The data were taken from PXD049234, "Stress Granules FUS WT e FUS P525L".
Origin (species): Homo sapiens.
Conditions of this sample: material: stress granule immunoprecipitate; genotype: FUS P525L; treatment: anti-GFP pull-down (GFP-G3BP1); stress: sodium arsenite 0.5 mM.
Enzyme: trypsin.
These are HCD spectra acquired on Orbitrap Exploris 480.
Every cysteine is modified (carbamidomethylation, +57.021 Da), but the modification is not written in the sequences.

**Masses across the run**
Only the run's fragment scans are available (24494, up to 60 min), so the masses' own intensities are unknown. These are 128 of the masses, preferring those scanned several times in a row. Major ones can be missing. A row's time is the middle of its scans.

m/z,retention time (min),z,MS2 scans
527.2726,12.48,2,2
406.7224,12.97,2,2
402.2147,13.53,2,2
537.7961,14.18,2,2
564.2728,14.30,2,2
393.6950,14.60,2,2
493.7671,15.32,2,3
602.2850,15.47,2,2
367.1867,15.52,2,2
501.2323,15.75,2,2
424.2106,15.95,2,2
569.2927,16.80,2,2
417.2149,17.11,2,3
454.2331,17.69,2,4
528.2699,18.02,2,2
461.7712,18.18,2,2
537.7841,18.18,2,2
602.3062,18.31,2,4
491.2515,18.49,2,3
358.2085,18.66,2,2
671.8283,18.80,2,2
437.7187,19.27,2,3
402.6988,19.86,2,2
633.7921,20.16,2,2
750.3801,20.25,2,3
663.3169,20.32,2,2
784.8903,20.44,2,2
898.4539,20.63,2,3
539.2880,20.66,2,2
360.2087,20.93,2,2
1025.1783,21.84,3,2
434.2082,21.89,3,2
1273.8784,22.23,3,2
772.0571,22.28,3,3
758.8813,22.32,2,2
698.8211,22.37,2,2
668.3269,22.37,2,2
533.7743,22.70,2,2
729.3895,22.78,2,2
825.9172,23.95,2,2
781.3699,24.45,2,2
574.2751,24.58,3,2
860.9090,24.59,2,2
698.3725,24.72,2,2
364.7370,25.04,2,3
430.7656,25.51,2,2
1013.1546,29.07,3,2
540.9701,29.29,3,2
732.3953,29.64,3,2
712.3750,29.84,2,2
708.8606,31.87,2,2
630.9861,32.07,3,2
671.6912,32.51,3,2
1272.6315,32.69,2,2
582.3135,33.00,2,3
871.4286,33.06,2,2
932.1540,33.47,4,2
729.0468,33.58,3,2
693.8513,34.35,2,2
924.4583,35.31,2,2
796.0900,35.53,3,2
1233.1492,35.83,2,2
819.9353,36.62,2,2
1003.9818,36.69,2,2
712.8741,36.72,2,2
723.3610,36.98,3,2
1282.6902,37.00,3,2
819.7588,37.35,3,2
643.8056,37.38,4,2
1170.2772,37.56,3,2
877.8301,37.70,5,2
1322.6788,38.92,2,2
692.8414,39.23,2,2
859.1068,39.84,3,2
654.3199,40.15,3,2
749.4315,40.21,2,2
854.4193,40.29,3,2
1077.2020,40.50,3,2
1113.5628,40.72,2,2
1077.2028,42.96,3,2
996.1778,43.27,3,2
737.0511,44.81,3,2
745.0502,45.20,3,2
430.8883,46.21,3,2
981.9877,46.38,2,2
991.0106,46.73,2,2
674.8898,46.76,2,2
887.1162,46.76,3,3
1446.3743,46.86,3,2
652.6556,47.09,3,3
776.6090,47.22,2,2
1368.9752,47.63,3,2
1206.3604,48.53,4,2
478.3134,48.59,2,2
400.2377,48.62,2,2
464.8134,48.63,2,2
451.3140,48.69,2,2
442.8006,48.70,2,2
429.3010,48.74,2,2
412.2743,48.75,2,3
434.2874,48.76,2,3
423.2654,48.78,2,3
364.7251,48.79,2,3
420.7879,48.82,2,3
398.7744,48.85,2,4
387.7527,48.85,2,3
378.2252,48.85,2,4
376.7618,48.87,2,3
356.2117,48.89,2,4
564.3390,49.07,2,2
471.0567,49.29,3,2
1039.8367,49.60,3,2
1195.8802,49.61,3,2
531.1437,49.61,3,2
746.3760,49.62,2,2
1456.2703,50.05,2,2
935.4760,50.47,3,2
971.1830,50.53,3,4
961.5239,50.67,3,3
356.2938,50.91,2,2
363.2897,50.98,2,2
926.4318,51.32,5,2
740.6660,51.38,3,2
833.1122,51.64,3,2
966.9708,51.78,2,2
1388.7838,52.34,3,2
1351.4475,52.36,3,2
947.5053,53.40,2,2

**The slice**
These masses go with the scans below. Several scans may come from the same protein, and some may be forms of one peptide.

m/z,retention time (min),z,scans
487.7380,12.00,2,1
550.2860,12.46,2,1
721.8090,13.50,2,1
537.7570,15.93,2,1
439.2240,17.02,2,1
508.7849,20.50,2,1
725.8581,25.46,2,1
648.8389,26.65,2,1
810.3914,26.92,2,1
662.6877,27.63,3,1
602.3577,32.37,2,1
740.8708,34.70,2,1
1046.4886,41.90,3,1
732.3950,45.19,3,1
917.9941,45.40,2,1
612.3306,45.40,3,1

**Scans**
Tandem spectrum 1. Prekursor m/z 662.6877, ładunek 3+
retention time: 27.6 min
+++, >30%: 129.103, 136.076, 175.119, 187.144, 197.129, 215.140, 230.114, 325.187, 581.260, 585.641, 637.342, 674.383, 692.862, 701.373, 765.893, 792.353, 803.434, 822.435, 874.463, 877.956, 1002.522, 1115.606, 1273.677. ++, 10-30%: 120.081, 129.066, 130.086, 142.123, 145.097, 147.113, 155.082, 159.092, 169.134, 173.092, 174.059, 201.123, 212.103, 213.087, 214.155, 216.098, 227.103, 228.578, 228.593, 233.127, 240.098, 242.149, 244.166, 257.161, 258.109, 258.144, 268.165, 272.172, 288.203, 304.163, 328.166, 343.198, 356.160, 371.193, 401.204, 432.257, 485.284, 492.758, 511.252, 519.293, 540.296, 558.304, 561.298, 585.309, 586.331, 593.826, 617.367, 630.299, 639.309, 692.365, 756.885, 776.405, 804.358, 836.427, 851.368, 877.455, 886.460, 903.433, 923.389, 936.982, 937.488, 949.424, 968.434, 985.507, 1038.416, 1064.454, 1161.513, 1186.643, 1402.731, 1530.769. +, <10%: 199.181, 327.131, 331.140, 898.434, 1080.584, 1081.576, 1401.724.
ID: LTQLEQSALQAELEKER (0.99)
Fragment ions: 175.119 (y_1) | 187.144 (a_2) | 197.129 (b_2-H2O) | 212.103 (int(TQ-H2O)) | 214.155 (int(QL-CO)) | 215.140 (b_2) | 216.098 (int(QS)) | 230.114 (int(TQ)) | 240.098 (int(EQ-H2O)) | 242.149 (int(QL)) | 258.109 (int(EQ)) | 258.144 (int(EK)) | 304.163 (y_2) | 325.187 (b_3-H2O) | 343.198 (b_3) | 371.193 (int(QLE)) | 432.257 (y_3) | 492.758 (y_8-H2O++) | 558.304 (y_9++) | 561.298 (y_4) | 585.309 (y_10-NH3++) | 593.826 (y_10++) | 637.342 (y_11++) | 674.383 (y_5) | 692.365 (y_12-H2O++) | 692.862 (y_12-NH3++) | 701.373 (y_12++) | 756.885 (y_13-H2O++) | 765.893 (y_13++) | 822.435 (y_14++) | 874.463 (y_7) | 877.455 (y_15-H2O++) | 877.956 (y_15-NH3++) | 886.460 (y_15++) | 936.982 (y_16++) | 937.488 (y_16++ M+1) | 1002.522 (y_8) | 1115.606 (y_9) | 1186.643 (y_10) | 1273.677 (y_11) | 1401.724 (y_12) | 1402.731 (y_12 M+1) | 1530.769 (y_13)

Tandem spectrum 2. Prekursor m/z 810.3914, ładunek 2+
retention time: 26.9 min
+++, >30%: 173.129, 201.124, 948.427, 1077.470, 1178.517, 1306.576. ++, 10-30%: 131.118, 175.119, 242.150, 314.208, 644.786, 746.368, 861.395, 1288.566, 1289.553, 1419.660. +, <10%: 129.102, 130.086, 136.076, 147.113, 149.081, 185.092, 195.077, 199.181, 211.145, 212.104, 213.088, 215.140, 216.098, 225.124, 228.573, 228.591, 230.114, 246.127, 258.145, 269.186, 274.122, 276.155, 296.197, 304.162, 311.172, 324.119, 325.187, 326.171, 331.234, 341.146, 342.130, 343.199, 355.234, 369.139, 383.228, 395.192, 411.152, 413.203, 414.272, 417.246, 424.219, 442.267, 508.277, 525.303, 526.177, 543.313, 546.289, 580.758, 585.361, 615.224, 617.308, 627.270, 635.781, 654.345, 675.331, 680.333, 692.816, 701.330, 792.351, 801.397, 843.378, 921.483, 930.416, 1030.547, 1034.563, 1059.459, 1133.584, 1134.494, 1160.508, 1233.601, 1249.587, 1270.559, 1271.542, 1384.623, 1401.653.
ID: SLLQTESDAEELER (0.99)
Fragment ions: 173.129 (a_2) | 175.119 (y_1) | 201.124 (b_2) | 212.104 (int(QT-H2O)) | 230.114 (int(QT)) | 242.150 (int(LQ)) | 296.197 (b_3-H2O) | 304.162 (y_2) | 314.208 (b_3) | 325.187 (int(LQT-H2O)) | 343.199 (int(LQT)) | 355.234 (int(LLQ)) | 414.272 (a_4) | 417.246 (y_3) | 442.267 (b_4) | 525.303 (b_5-H2O) | 543.313 (b_5) | 546.289 (y_4) | 580.758 (y_10-H2O++) | 644.786 (y_11-H2O++) | 654.345 (b_6-H2O) | 675.331 (y_5) | 701.330 (y_12-H2O++) | 746.368 (y_6) | 843.378 (y_7-H2O) | 861.395 (y_7) | 930.416 (y_8-H2O) | 948.427 (y_8) | 1059.459 (y_9-H2O) | 1077.470 (y_9) | 1160.508 (y_10-H2O) | 1178.517 (y_10) | 1288.566 (y_11-H2O) | 1289.553 (y_11-NH3) | 1306.576 (y_11) | 1401.653 (y_12-H2O) | 1419.660 (y_12)

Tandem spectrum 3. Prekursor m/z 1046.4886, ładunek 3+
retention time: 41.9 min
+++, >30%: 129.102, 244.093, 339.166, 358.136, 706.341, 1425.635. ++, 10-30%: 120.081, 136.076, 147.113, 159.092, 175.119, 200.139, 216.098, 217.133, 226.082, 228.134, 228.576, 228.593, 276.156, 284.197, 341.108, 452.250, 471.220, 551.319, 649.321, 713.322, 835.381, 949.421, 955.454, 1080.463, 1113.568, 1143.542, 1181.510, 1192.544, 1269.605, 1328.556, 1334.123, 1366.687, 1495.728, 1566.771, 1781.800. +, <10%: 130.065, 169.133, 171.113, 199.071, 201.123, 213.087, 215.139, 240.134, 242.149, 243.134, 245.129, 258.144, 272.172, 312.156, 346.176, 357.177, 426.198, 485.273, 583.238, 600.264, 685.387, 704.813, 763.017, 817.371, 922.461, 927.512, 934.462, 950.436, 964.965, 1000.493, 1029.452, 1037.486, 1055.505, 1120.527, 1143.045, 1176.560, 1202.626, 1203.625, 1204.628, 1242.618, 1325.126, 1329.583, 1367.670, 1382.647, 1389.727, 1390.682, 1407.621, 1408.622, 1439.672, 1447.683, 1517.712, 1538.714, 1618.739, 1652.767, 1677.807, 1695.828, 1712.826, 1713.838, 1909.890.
ID: NENLEGELESLKENLPFTMNEGPFEEK (0.99)
Fragment ions: 120.081 (F immonium) | 129.102 (y_1-H2O) | 147.113 (y_1) | 200.139 (int(NL-CO)) | 201.123 (int(SL)) | 215.139 (int(LE-CO)) | 216.098 (a_2) | 217.133 (int(PF-CO)) | 226.082 (b_2-H2O) | 228.134 (int(NL)) | 243.134 (int(LE)) | 244.093 (b_2) | 245.129 (int(PF)) | 258.144 (y_2-H2O) | 276.156 (y_2) | 339.166 (int(ENL-H2O)) | 341.108 (b_3-NH3) | 346.176 (int(PFT)) | 357.177 (int(ENL)) | 358.136 (b_3) | 471.220 (b_4) | 485.273 (int(LKEN)) | 583.238 (b_5-NH3) | 600.264 (b_5) | 649.321 (y_5) | 704.813 (y_12-NH3++) | 706.341 (y_6) | 713.322 (y_12++) | 817.371 (y_7-H2O) | 835.381 (y_7) | 949.421 (y_8) | 955.454 (y_16++) | 1055.505 (y_18++) | 1080.463 (y_9) | 1143.045 (b_20-H2O++) | 1143.542 (b_20-NH3++) | 1176.560 (y_20++) | 1181.510 (y_10) | 1269.605 (y_22++) | 1325.126 (y_23-H2O++) | 1334.123 (y_23++) | 1390.682 (y_24++) | 1407.621 (y_12-H2O) | 1408.622 (y_12-NH3) | 1425.635 (y_12) | 1447.683 (y_25++) | 1538.714 (y_13) | 1652.767 (y_14) | 1712.826 (b_15) | 1713.838 (b_15 M+1) | 1781.800 (y_15) | 1909.890 (y_16)

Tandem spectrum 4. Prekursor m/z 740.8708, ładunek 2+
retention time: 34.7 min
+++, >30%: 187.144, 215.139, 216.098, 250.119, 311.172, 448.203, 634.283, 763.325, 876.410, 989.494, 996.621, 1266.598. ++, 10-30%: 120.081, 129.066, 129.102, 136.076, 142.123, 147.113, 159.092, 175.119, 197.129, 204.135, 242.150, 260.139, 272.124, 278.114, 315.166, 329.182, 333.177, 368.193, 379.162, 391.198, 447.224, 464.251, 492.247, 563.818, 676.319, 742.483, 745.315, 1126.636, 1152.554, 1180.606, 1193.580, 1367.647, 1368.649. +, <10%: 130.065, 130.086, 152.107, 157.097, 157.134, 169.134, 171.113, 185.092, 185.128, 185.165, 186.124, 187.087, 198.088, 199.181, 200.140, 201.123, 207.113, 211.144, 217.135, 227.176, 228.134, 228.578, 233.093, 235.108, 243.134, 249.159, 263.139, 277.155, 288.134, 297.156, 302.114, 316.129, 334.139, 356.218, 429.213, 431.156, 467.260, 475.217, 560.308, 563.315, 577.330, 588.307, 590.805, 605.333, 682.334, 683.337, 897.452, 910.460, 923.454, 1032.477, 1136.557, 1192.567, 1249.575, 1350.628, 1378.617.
ID: ITNYLLEWDEGK (0.99)
Fragment ions: 129.102 (y_1-H2O) | 130.086 (y_1-NH3) | 136.076 (Y immonium) | 147.113 (y_1) | 159.092 (W immonium) | 186.124 (y_2-H2O) | 187.144 (a_2) | 197.129 (b_2-H2O) | 198.088 (int(TN-H2O)) | 199.181 (int(LL-CO)) | 204.135 (y_2) | 215.139 (b_2) | 216.098 (int(TN)) | 227.176 (int(LL)) | 243.134 (int(LE)) | 249.159 (int(YL-CO)) | 250.119 (int(NY-CO)) | 277.155 (int(YL)) | 278.114 (int(NY)) | 288.134 (int(EW-CO)) | 302.114 (int(WD)) | 311.172 (b_3-H2O) | 315.166 (y_3-H2O) | 316.129 (int(EW)) | 329.182 (b_3) | 333.177 (y_3) | 356.218 (int(LLE)) | 379.162 (int(TNY)) | 391.198 (int(NYL)) | 429.213 (int(LEW)) | 431.156 (int(EWD)) | 448.203 (y_4) | 464.251 (a_4) | 475.217 (b_4-NH3) | 492.247 (b_4) | 577.330 (a_5) | 588.307 (b_5-NH3) | 605.333 (b_5) | 634.283 (y_5) | 745.315 (y_6-H2O) | 763.325 (y_6) | 876.410 (y_7) | 989.494 (y_8) | 1152.554 (y_9) | 1249.575 (y_10-NH3) | 1266.598 (y_10) | 1350.628 (y_11-NH3) | 1367.647 (y_11) | 1368.649 (y_11 M+1)

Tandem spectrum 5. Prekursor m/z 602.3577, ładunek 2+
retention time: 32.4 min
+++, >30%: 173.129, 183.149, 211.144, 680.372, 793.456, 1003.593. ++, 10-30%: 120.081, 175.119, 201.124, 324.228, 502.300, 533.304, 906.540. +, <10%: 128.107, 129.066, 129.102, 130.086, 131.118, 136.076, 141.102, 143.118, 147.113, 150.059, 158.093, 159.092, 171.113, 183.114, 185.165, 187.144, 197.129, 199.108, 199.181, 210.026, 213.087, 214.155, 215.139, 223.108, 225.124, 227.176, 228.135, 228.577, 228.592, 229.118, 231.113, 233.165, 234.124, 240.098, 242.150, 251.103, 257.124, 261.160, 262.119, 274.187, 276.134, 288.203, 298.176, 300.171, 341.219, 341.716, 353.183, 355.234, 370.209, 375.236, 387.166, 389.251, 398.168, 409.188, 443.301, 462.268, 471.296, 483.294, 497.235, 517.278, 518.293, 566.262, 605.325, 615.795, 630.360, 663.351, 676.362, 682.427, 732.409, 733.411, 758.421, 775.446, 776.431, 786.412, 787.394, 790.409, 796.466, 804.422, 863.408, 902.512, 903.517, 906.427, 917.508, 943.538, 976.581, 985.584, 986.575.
ID: TVPILFASTVR (0.99)
Fragment ions: 120.081 (F immonium) | 158.093 (y_1-NH3) | 173.129 (a_2) | 175.119 (y_1) | 183.114 (b_2-H2O) | 183.149 (int(PI-CO)) | 197.129 (int(VP)) | 199.181 (int(IL-CO)) | 201.124 (b_2) | 211.144 (int(PI)) | 227.176 (int(IL)) | 233.165 (int(LF-CO)) | 261.160 (int(LF)) | 274.187 (y_2) | 298.176 (b_3) | 324.228 (int(PIL)) | 375.236 (y_3) | 462.268 (y_4) | 471.296 (int(PILF)) | 502.300 (y_9++) | 533.304 (y_5) | 663.351 (y_6-NH3) | 680.372 (y_6) | 775.446 (y_7-H2O) | 776.431 (y_7-NH3) | 793.456 (y_7) | 906.540 (y_8) | 985.584 (y_9-H2O) | 986.575 (y_9-NH3) | 1003.593 (y_9)

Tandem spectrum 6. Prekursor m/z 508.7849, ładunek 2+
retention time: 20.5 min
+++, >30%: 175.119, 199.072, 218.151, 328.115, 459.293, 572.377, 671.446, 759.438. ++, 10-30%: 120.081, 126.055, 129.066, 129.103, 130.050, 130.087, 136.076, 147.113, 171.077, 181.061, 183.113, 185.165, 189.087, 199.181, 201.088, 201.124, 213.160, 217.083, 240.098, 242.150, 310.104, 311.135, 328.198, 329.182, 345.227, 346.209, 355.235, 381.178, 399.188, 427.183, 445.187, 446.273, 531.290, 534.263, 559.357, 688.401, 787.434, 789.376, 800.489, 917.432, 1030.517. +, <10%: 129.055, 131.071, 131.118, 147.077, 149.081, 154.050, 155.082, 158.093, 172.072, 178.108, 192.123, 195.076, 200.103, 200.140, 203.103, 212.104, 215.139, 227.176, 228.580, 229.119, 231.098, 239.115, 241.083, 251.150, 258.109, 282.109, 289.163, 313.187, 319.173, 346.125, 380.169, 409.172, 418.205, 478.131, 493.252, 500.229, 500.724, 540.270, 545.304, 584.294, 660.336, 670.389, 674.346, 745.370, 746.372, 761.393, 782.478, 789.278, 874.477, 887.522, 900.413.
ID: ESEVLLQAK (0.99)
Fragment ions: 129.103 (y_1-H2O) | 130.087 (y_1-NH3) | 147.113 (y_1) | 189.087 (a_2) | 199.072 (b_2-H2O) | 200.140 (y_2-H2O) | 201.124 (y_2-NH3) | 217.083 (b_2) | 218.151 (y_2) | 313.187 (int(LQA)) | 328.115 (b_3-H2O) | 328.198 (y_3-H2O) | 329.182 (y_3-NH3) | 346.125 (b_3) | 346.209 (y_3) | 355.235 (int(LLQ)) | 427.183 (b_4-H2O) | 459.293 (y_4) | 540.270 (b_5-H2O) | 572.377 (y_5) | 671.446 (y_6) | 782.478 (y_7-H2O) | 800.489 (y_7) | 887.522 (y_8)
Looks chimeric with: EQAELTGLR, 2+, precursor 508.77. Ions: 175.119 (y_1) | 258.109 (b_2) | 345.227 (y_3) | 446.273 (y_4) | 559.357 (y_5) | 688.401 (y_6) | 759.438 (y_7)

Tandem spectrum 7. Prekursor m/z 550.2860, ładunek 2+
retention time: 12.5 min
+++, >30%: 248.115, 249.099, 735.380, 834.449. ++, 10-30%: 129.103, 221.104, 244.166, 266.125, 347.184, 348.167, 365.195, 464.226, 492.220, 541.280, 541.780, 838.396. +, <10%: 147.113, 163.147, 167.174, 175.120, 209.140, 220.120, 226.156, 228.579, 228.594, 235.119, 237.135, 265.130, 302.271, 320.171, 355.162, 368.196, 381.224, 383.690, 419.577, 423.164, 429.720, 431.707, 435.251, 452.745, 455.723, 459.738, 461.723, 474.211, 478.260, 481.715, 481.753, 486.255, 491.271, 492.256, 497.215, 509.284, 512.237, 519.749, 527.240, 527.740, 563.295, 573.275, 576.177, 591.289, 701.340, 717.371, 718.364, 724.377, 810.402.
ID: QHVPEQHPK (0.99)
Fragment ions: 129.103 (y_1-H2O) | 147.113 (y_1) | 209.140 (int(HV-CO)) | 226.156 (y_2-H2O) | 235.119 (int(HP)) | 237.135 (int(HV)) | 244.166 (y_2) | 248.115 (b_2-H2O) | 249.099 (b_2-NH3) | 266.125 (b_2) | 347.184 (b_3-H2O) | 348.167 (b_3-NH3) | 355.162 (int(PEQ)) | 365.195 (b_3) | 368.196 (y_6++) | 381.224 (y_3) | 486.255 (y_8++) | 491.271 (y_4-H2O) | 492.220 (int(PEQH)) | 492.256 (y_4-NH3) | 509.284 (y_4) | 541.280 (parent-H2O++) | 541.780 (parent-H2O++ M+1) | 563.295 (a_5) | 573.275 (b_5-H2O) | 591.289 (b_5) | 701.340 (b_6-H2O) | 717.371 (y_6-H2O) | 735.380 (y_6) | 834.449 (y_7) | 838.396 (b_7-H2O)

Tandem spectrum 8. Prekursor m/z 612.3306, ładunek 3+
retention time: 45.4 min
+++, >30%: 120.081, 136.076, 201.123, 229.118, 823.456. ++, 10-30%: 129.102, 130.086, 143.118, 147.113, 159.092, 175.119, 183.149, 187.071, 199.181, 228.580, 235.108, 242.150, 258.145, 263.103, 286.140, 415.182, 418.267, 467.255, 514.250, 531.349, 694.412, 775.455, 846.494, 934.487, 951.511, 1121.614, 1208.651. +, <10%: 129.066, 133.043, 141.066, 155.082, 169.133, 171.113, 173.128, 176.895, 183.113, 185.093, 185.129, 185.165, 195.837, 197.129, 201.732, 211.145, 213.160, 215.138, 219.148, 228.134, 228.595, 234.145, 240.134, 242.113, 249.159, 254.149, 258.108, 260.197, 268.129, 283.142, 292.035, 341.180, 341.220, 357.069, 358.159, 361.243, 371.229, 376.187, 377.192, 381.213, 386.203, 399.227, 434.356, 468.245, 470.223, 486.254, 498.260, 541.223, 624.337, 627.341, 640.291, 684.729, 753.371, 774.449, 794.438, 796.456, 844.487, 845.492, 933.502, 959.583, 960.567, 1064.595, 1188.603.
ID: DLEGVISGLQEYLGTIK (0.99)
Fragment ions: 129.102 (y_1-H2O) | 130.086 (y_1-NH3) | 136.076 (Y immonium) | 143.118 (int(GL-CO)) | 147.113 (y_1) | 171.113 (int(GL)) | 185.165 (int(VI-CO)) | 187.071 (int(EG)) | 197.129 (int(TI-H2O)) | 201.123 (a_2) | 213.160 (int(VI)) | 215.138 (int(TI)) | 229.118 (b_2) | 240.134 (int(ISG-H2O)) | 242.150 (int(LQ)) | 258.108 (int(QE)) | 258.145 (int(ISG)) | 260.197 (y_2) | 268.129 (int(EGV-H2O)) | 286.140 (int(EGV)) | 358.159 (b_3) | 361.243 (y_3) | 371.229 (int(ISGL)) | 386.203 (int(SGLQ)) | 415.182 (b_4) | 418.267 (y_4) | 467.255 (y_8-H2O++) | 486.254 (a_5) | 514.250 (b_5) | 531.349 (y_5) | 694.412 (y_6) | 753.371 (b_8-H2O) | 823.456 (y_7) | 933.502 (y_8-H2O) | 934.487 (y_8-NH3) | 951.511 (y_8) | 1064.595 (y_9) | 1121.614 (y_10) | 1208.651 (y_11)

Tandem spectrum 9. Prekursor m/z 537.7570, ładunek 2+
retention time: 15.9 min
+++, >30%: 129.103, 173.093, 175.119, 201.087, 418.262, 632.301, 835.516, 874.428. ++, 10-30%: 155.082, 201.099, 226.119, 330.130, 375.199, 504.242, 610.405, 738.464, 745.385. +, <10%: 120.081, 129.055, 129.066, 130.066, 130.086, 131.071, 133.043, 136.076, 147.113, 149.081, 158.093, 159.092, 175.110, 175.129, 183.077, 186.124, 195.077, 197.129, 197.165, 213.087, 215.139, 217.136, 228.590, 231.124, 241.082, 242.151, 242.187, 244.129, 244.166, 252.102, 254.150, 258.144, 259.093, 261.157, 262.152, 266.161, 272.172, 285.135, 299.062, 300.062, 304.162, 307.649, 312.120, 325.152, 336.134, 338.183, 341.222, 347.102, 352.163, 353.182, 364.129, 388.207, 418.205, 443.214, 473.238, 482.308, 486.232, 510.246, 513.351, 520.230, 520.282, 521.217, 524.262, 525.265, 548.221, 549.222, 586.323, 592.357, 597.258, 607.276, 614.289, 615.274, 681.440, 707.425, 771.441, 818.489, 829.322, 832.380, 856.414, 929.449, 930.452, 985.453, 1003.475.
ID: AEELQEAER (0.99)
Fragment ions: 158.093 (y_1-NH3) | 173.093 (a_2) | 175.119 (y_1) | 183.077 (b_2-H2O) | 201.087 (b_2) | 304.162 (y_2) | 307.649 (y_5-H2O++) | 312.120 (b_3-H2O) | 330.130 (b_3) | 375.199 (y_3) | 443.214 (b_4) | 486.232 (y_4-H2O) | 504.242 (y_4) | 614.289 (y_5-H2O) | 615.274 (y_5-NH3) | 632.301 (y_5) | 745.385 (y_6) | 856.414 (y_7-H2O) | 874.428 (y_7) | 985.453 (y_8-H2O) | 1003.475 (y_8)

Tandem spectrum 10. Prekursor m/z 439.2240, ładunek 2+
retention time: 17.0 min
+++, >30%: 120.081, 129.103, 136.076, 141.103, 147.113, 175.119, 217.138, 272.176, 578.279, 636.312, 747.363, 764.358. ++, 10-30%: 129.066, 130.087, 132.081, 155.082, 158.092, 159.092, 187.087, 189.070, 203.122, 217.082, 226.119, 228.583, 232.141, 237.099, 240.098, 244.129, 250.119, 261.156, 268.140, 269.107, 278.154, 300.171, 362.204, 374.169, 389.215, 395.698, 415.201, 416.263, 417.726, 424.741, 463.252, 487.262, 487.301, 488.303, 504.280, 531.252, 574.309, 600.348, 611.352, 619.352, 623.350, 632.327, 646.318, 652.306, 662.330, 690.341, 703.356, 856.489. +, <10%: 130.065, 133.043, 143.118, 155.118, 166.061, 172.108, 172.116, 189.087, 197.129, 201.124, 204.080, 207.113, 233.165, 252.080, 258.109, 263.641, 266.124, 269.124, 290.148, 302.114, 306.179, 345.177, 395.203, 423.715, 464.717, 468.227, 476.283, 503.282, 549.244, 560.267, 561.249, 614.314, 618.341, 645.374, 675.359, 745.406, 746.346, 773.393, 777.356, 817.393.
ID: IWDTTNK (0.99)
Fragment ions: 129.103 (y_1-H2O) | 130.087 (y_1-NH3) | 147.113 (y_1) | 159.092 (W immonium) | 244.129 (y_2-NH3) | 261.156 (y_2) | 272.176 (a_2) | 300.171 (b_2) | 345.177 (y_3-NH3) | 362.204 (y_3) | 374.169 (y_6-NH3++) | 415.201 (b_3) | 463.252 (y_4) | 560.267 (y_5-H2O) | 561.249 (y_5-NH3) | 578.279 (y_5) | 746.346 (y_6-H2O) | 764.358 (y_6)

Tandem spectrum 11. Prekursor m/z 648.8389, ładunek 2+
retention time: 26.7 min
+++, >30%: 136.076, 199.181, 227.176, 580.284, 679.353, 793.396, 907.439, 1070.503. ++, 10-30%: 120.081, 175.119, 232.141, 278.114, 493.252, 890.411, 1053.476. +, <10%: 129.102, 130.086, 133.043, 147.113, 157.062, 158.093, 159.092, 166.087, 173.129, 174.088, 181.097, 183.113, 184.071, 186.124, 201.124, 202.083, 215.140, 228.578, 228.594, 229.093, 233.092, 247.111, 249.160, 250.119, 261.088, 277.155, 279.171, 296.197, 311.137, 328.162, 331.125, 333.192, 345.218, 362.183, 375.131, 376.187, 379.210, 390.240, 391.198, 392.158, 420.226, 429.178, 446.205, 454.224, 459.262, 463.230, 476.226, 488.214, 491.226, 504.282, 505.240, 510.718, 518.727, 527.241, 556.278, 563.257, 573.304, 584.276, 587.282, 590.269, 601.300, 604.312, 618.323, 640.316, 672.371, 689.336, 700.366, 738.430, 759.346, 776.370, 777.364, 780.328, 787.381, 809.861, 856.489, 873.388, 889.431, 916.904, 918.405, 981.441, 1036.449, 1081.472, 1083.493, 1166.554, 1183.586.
ID: LLYNNVSNFGR (0.99)
Fragment ions: 120.081 (F immonium) | 136.076 (Y immonium) | 158.093 (y_1-NH3) | 174.088 (int(SN-CO)) | 175.119 (y_1) | 184.071 (int(SN-H2O)) | 199.181 (a_2) | 202.083 (int(SN)) | 227.176 (b_2) | 229.093 (int(NN)) | 232.141 (y_2) | 249.160 (int(LY-CO)) | 250.119 (int(YN-CO)) | 277.155 (int(LY)) | 278.114 (int(YN)) | 328.162 (int(NNV)) | 362.183 (y_3-NH3) | 379.210 (y_3) | 390.240 (b_3) | 391.198 (int(LYN)) | 392.158 (int(YNN)) | 454.224 (y_8++) | 476.226 (y_4-NH3) | 491.226 (int(YNNV)) | 493.252 (y_4) | 504.282 (b_4) | 505.240 (int(LYNN)) | 527.241 (y_9-NH3++) | 563.257 (y_5-NH3) | 580.284 (y_5) | 601.300 (b_5-NH3) | 618.323 (b_5) | 679.353 (y_6) | 700.366 (b_6-NH3) | 776.370 (y_7-NH3) | 793.396 (y_7) | 889.431 (y_8-H2O) | 890.411 (y_8-NH3) | 907.439 (y_8) | 1053.476 (y_9-NH3) | 1070.503 (y_9) | 1166.554 (y_10-NH3) | 1183.586 (y_10)

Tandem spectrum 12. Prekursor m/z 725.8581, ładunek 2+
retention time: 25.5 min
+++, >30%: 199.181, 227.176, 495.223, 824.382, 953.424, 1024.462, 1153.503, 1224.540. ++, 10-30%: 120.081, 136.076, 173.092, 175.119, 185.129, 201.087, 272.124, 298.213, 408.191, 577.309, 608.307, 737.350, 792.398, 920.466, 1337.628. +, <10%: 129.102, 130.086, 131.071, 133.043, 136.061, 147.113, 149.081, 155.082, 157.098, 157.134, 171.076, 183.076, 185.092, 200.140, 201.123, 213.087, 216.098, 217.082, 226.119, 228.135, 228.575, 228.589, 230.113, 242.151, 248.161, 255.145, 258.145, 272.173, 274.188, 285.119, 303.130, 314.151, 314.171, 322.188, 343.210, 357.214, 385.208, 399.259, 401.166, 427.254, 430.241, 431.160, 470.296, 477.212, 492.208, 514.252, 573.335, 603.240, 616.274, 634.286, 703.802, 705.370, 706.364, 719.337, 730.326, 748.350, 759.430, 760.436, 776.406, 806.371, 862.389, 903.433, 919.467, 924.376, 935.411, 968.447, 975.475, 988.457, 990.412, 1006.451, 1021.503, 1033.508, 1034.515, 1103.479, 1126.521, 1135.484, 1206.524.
ID: LLAEAESELSCTK (0.99)
Fragment ions: 129.102 (y_1-H2O) | 130.086 (y_1-NH3) | 133.043 (C(cam) immonium) | 147.113 (y_1) | 157.134 (int(LA-CO)) | 173.092 (int(AE-CO)) | 183.076 (int(AE-H2O)) | 185.129 (int(LA)) | 199.181 (a_2) | 201.087 (int(AE)) | 201.123 (int(LS)) | 217.082 (int(ES)) | 227.176 (b_2) | 248.161 (y_2) | 272.124 (int(AEA)) | 298.213 (b_3) | 314.171 (int(LAE)) | 385.208 (int(LAEA)) | 399.259 (a_4) | 401.166 (int(AEAE)) | 408.191 (y_3) | 427.254 (b_4) | 477.212 (y_8++) | 495.223 (y_4) | 608.307 (y_5) | 719.337 (y_6-H2O) | 737.350 (y_6) | 806.371 (y_7-H2O) | 824.382 (y_7) | 935.411 (y_8-H2O) | 953.424 (y_8) | 1006.451 (y_9-H2O) | 1024.462 (y_9) | 1135.484 (y_10-H2O) | 1153.503 (y_10) | 1206.524 (y_11-H2O) | 1224.540 (y_11) | 1337.628 (y_12)

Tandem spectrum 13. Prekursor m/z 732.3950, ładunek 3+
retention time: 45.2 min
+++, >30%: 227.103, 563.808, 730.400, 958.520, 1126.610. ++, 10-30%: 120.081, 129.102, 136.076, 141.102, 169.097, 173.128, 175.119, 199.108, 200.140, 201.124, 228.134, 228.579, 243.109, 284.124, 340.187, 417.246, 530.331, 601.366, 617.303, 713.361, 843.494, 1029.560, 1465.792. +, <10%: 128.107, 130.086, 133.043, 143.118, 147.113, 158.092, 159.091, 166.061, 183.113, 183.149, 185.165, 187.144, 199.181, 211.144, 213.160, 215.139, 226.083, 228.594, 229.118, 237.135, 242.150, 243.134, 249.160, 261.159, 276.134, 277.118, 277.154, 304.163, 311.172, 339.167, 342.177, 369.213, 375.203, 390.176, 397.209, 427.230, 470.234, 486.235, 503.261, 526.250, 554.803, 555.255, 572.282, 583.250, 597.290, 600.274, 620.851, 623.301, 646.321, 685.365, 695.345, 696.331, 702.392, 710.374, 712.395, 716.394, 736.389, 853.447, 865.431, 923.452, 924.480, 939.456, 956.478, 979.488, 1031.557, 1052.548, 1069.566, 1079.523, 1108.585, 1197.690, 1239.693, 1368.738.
ID: NLNQFLPELPADLEAILER (0.99)
Fragment ions: 120.081 (F immonium) | 141.102 (int(PA-CO)) | 158.092 (y_1-NH3) | 169.097 (int(PA)) | 175.119 (y_1) | 183.149 (int(LP-CO)) | 199.108 (int(PE-CO)) | 200.140 (a_2) | 201.124 (int(DL-CO)) | 211.144 (int(LP)) | 215.139 (int(EL-CO)) | 227.103 (int(PE)) | 228.134 (b_2) | 229.118 (int(DL)) | 243.109 (int(NQ)) | 243.134 (int(EL)) | 261.159 (int(FL)) | 276.134 (int(QF)) | 284.124 (int(PAD)) | 304.163 (y_2) | 340.187 (int(LPE)) | 342.177 (b_3) | 390.176 (int(NQF)) | 397.209 (int(LPAD)) | 417.246 (y_3) | 470.234 (b_4) | 503.261 (int(LNQF)) | 526.250 (int(PADLE)) | 530.331 (y_4) | 554.803 (y_10-H2O++) | 563.808 (y_10++) | 597.290 (int(PADLEA)) | 600.274 (b_5-NH3) | 601.366 (y_5) | 617.303 (b_5) | 623.301 (int(PELPAD)) | 712.395 (y_6-H2O) | 713.361 (b_6-NH3) | 843.494 (y_7) | 939.456 (b_8-NH3) | 956.478 (b_8) | 958.520 (y_8) | 1029.560 (y_9) | 1052.548 (b_9-NH3) | 1069.566 (b_9) | 1126.610 (y_10) | 1239.693 (y_11) | 1368.738 (y_12)

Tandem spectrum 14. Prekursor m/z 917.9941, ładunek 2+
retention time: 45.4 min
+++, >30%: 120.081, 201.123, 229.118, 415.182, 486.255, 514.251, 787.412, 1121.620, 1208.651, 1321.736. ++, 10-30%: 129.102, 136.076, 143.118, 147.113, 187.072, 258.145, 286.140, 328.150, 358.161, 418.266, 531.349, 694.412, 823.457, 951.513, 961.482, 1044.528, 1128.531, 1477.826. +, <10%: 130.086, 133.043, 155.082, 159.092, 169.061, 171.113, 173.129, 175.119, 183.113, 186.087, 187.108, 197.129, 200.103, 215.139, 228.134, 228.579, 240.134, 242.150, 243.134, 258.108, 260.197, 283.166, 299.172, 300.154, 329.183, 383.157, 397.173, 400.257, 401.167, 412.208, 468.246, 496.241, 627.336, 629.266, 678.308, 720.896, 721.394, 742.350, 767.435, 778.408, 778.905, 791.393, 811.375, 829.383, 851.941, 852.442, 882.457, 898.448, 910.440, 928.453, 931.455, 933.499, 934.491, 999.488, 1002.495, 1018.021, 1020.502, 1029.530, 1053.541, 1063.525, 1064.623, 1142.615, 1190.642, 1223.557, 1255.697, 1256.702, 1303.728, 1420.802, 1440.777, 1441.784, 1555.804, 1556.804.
Same neutral mass as scan 8, in a different charge state and at about the same time. Shared peaks include scan 8's y_2, y_4, y_5, y_6, y_7, y_8, y_10 and y_11.
ID: DLEGVISGLQEYLGTIK (0.99)
Fragment ions: 129.102 (y_1-H2O) | 130.086 (y_1-NH3) | 136.076 (Y immonium) | 143.118 (int(GL-CO)) | 147.113 (y_1) | 169.061 (int(EG-H2O)) | 171.113 (int(GL)) | 187.072 (int(EG)) | 197.129 (int(TI-H2O)) | 201.123 (a_2) | 215.139 (int(TI)) | 229.118 (b_2) | 240.134 (int(ISG-H2O)) | 242.150 (int(LQ)) | 243.134 (int(LE)) | 258.108 (int(QE)) | 258.145 (int(ISG)) | 260.197 (y_2) | 286.140 (int(EGV)) | 299.172 (int(GLQ)) | 300.154 (int(LEG)) | 358.161 (b_3) | 397.173 (b_4-H2O) | 400.257 (y_4-H2O) | 415.182 (b_4) | 418.266 (y_4) | 486.255 (a_5) | 496.241 (b_5-H2O) | 514.251 (b_5) | 531.349 (y_5) | 627.336 (b_6) | 694.412 (y_6) | 823.457 (y_7) | 933.499 (y_8-H2O) | 934.491 (y_8-NH3) | 951.513 (y_8) | 1121.620 (y_10) | 1190.642 (y_11-H2O) | 1208.651 (y_11) | 1303.728 (y_12-H2O) | 1321.736 (y_12) | 1420.802 (y_13) | 1477.826 (y_14)
Looks chimeric with: AYHEQLSVAEITNACFEPANQMVK, 3+, precursor 917.44. Ions: 629.266 (b_5) | 742.350 (b_6) | 787.412 (y_7) | 829.383 (b_7) | 928.453 (b_8) | 999.488 (b_9) | 1063.525 (y_9) | 1128.531 (b_10) | 1223.557 (y_10)

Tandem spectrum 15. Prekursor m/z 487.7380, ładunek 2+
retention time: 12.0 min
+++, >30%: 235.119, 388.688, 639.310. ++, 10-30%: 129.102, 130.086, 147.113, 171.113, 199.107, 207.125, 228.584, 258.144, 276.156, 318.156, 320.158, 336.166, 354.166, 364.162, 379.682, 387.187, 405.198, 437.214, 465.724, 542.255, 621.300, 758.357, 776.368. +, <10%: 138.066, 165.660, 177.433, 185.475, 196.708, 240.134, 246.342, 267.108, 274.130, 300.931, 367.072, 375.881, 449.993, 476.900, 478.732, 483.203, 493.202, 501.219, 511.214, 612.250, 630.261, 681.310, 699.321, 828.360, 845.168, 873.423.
ID: TPHPHEEK (0.99)
Fragment ions: 129.102 (y_1-H2O) | 130.086 (y_1-NH3) | 147.113 (y_1) | 171.113 (a_2) | 199.107 (b_2) | 207.125 (int(PH-CO)) | 235.119 (int(PH)) | 258.144 (y_2-H2O) | 267.108 (int(HE)) | 276.156 (y_2) | 318.156 (b_3-H2O) | 320.158 (y_5++) | 336.166 (b_3) | 364.162 (int(PHE)) | 379.682 (y_6-H2O++) | 387.187 (y_3-H2O) | 388.688 (y_6++) | 405.198 (y_3) | 437.214 (y_7++) | 478.732 (parent-H2O++) | 493.202 (int(PHEE)) | 501.219 (int(HPHE)) | 542.255 (y_4) | 621.300 (y_5-H2O) | 639.310 (y_5) | 681.310 (b_6-H2O) | 699.321 (b_6) | 758.357 (y_6-H2O) | 776.368 (y_6) | 828.360 (b_7) | 873.423 (y_7)

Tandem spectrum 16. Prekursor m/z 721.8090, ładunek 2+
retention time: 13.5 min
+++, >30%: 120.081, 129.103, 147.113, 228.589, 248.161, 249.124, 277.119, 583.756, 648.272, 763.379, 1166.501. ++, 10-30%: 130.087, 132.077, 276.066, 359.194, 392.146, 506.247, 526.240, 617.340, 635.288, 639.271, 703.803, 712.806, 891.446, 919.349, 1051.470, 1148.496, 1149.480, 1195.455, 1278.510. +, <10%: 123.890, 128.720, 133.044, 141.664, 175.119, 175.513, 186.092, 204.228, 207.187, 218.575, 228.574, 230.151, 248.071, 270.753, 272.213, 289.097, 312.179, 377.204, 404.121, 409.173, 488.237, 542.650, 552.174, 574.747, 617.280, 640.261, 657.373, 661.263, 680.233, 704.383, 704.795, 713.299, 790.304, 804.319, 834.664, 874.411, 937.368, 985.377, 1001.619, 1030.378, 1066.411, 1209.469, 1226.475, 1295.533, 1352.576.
ID: FEDCQKEEETK (0.99)
Fragment ions: 120.081 (F immonium) | 129.103 (y_1-H2O) | 130.087 (y_1-NH3) | 133.044 (C(cam) immonium) | 147.113 (y_1) | 230.151 (y_2-H2O) | 248.071 (int(DC-CO)) | 248.161 (y_2) | 249.124 (a_2) | 276.066 (int(DC)) | 277.119 (b_2) | 289.097 (int(CQ)) | 359.194 (y_3-H2O) | 377.204 (y_3) | 392.146 (b_3) | 404.121 (int(DCQ)) | 488.237 (y_4-H2O) | 506.247 (y_4) | 526.240 (y_8++) | 552.174 (b_4) | 574.747 (y_9-H2O++) | 583.756 (y_9++) | 617.280 (y_5-H2O) | 635.288 (y_5) | 639.271 (y_10-H2O++) | 648.272 (y_10++) | 680.233 (b_5) | 712.806 (parent-H2O++) | 713.299 (parent-NH3++) | 763.379 (y_6) | 790.304 (b_6-H2O) | 874.411 (y_7-NH3) | 891.446 (y_7) | 919.349 (b_7-H2O) | 937.368 (b_7) | 1051.470 (y_8) | 1066.411 (b_8) | 1148.496 (y_9-H2O) | 1149.480 (y_9-NH3) | 1166.501 (y_9) | 1195.455 (b_9) | 1278.510 (b_10-H2O) | 1295.533 (y_10)

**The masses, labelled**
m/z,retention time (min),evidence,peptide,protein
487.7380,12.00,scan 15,TPHPHEEK,POC1B
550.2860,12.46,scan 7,QHVPEQHPK,UNC45A
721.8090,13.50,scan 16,FEDCQKEEETK,CNTRL
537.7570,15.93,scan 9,AEELQEAER,CNTRL
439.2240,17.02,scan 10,IWDTTNK,POC1B
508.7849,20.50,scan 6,ESEVLLQAK,CNTRL
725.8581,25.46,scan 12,LLAEAESELSCTK,CNTRL
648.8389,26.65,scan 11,LLYNNVSNFGR,CLTC
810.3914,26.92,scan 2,SLLQTESDAEELER,CNTRL
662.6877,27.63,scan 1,LTQLEQSALQAELEKER,CNTRL
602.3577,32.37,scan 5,TVPILFASTVR,SLC27A4
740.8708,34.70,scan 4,ITNYLLEWDEGK,FNDC3B
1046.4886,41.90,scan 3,NENLEGELESLKENLPFTMNEGPFEEK,CNTRL
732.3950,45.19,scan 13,NLNQFLPELPADLEAILER,CNTRL
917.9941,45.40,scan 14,DLEGVISGLQEYLGTIK,CNTRL
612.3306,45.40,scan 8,DLEGVISGLQEYLGTIK,CNTRL

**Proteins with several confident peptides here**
- Scans 1, 2, 3, 6, 8, 9, 12, 13, 14 and 16: 9 peptides of Centriolin (CNTRL, Q7Z7A1). These scans cover residues 613-629, 732-748, 1016-1024, 1441-1453, 1469-1482, 1570-1578, 1915-1925 and 2174-2219 of its 2325 residues.
- Scans 10 and 15: 2 peptides of POC1 centriolar protein homolog B (POC1B, Q8TC44). These scans cover residues 170-176 and 332-339 of its 478 residues.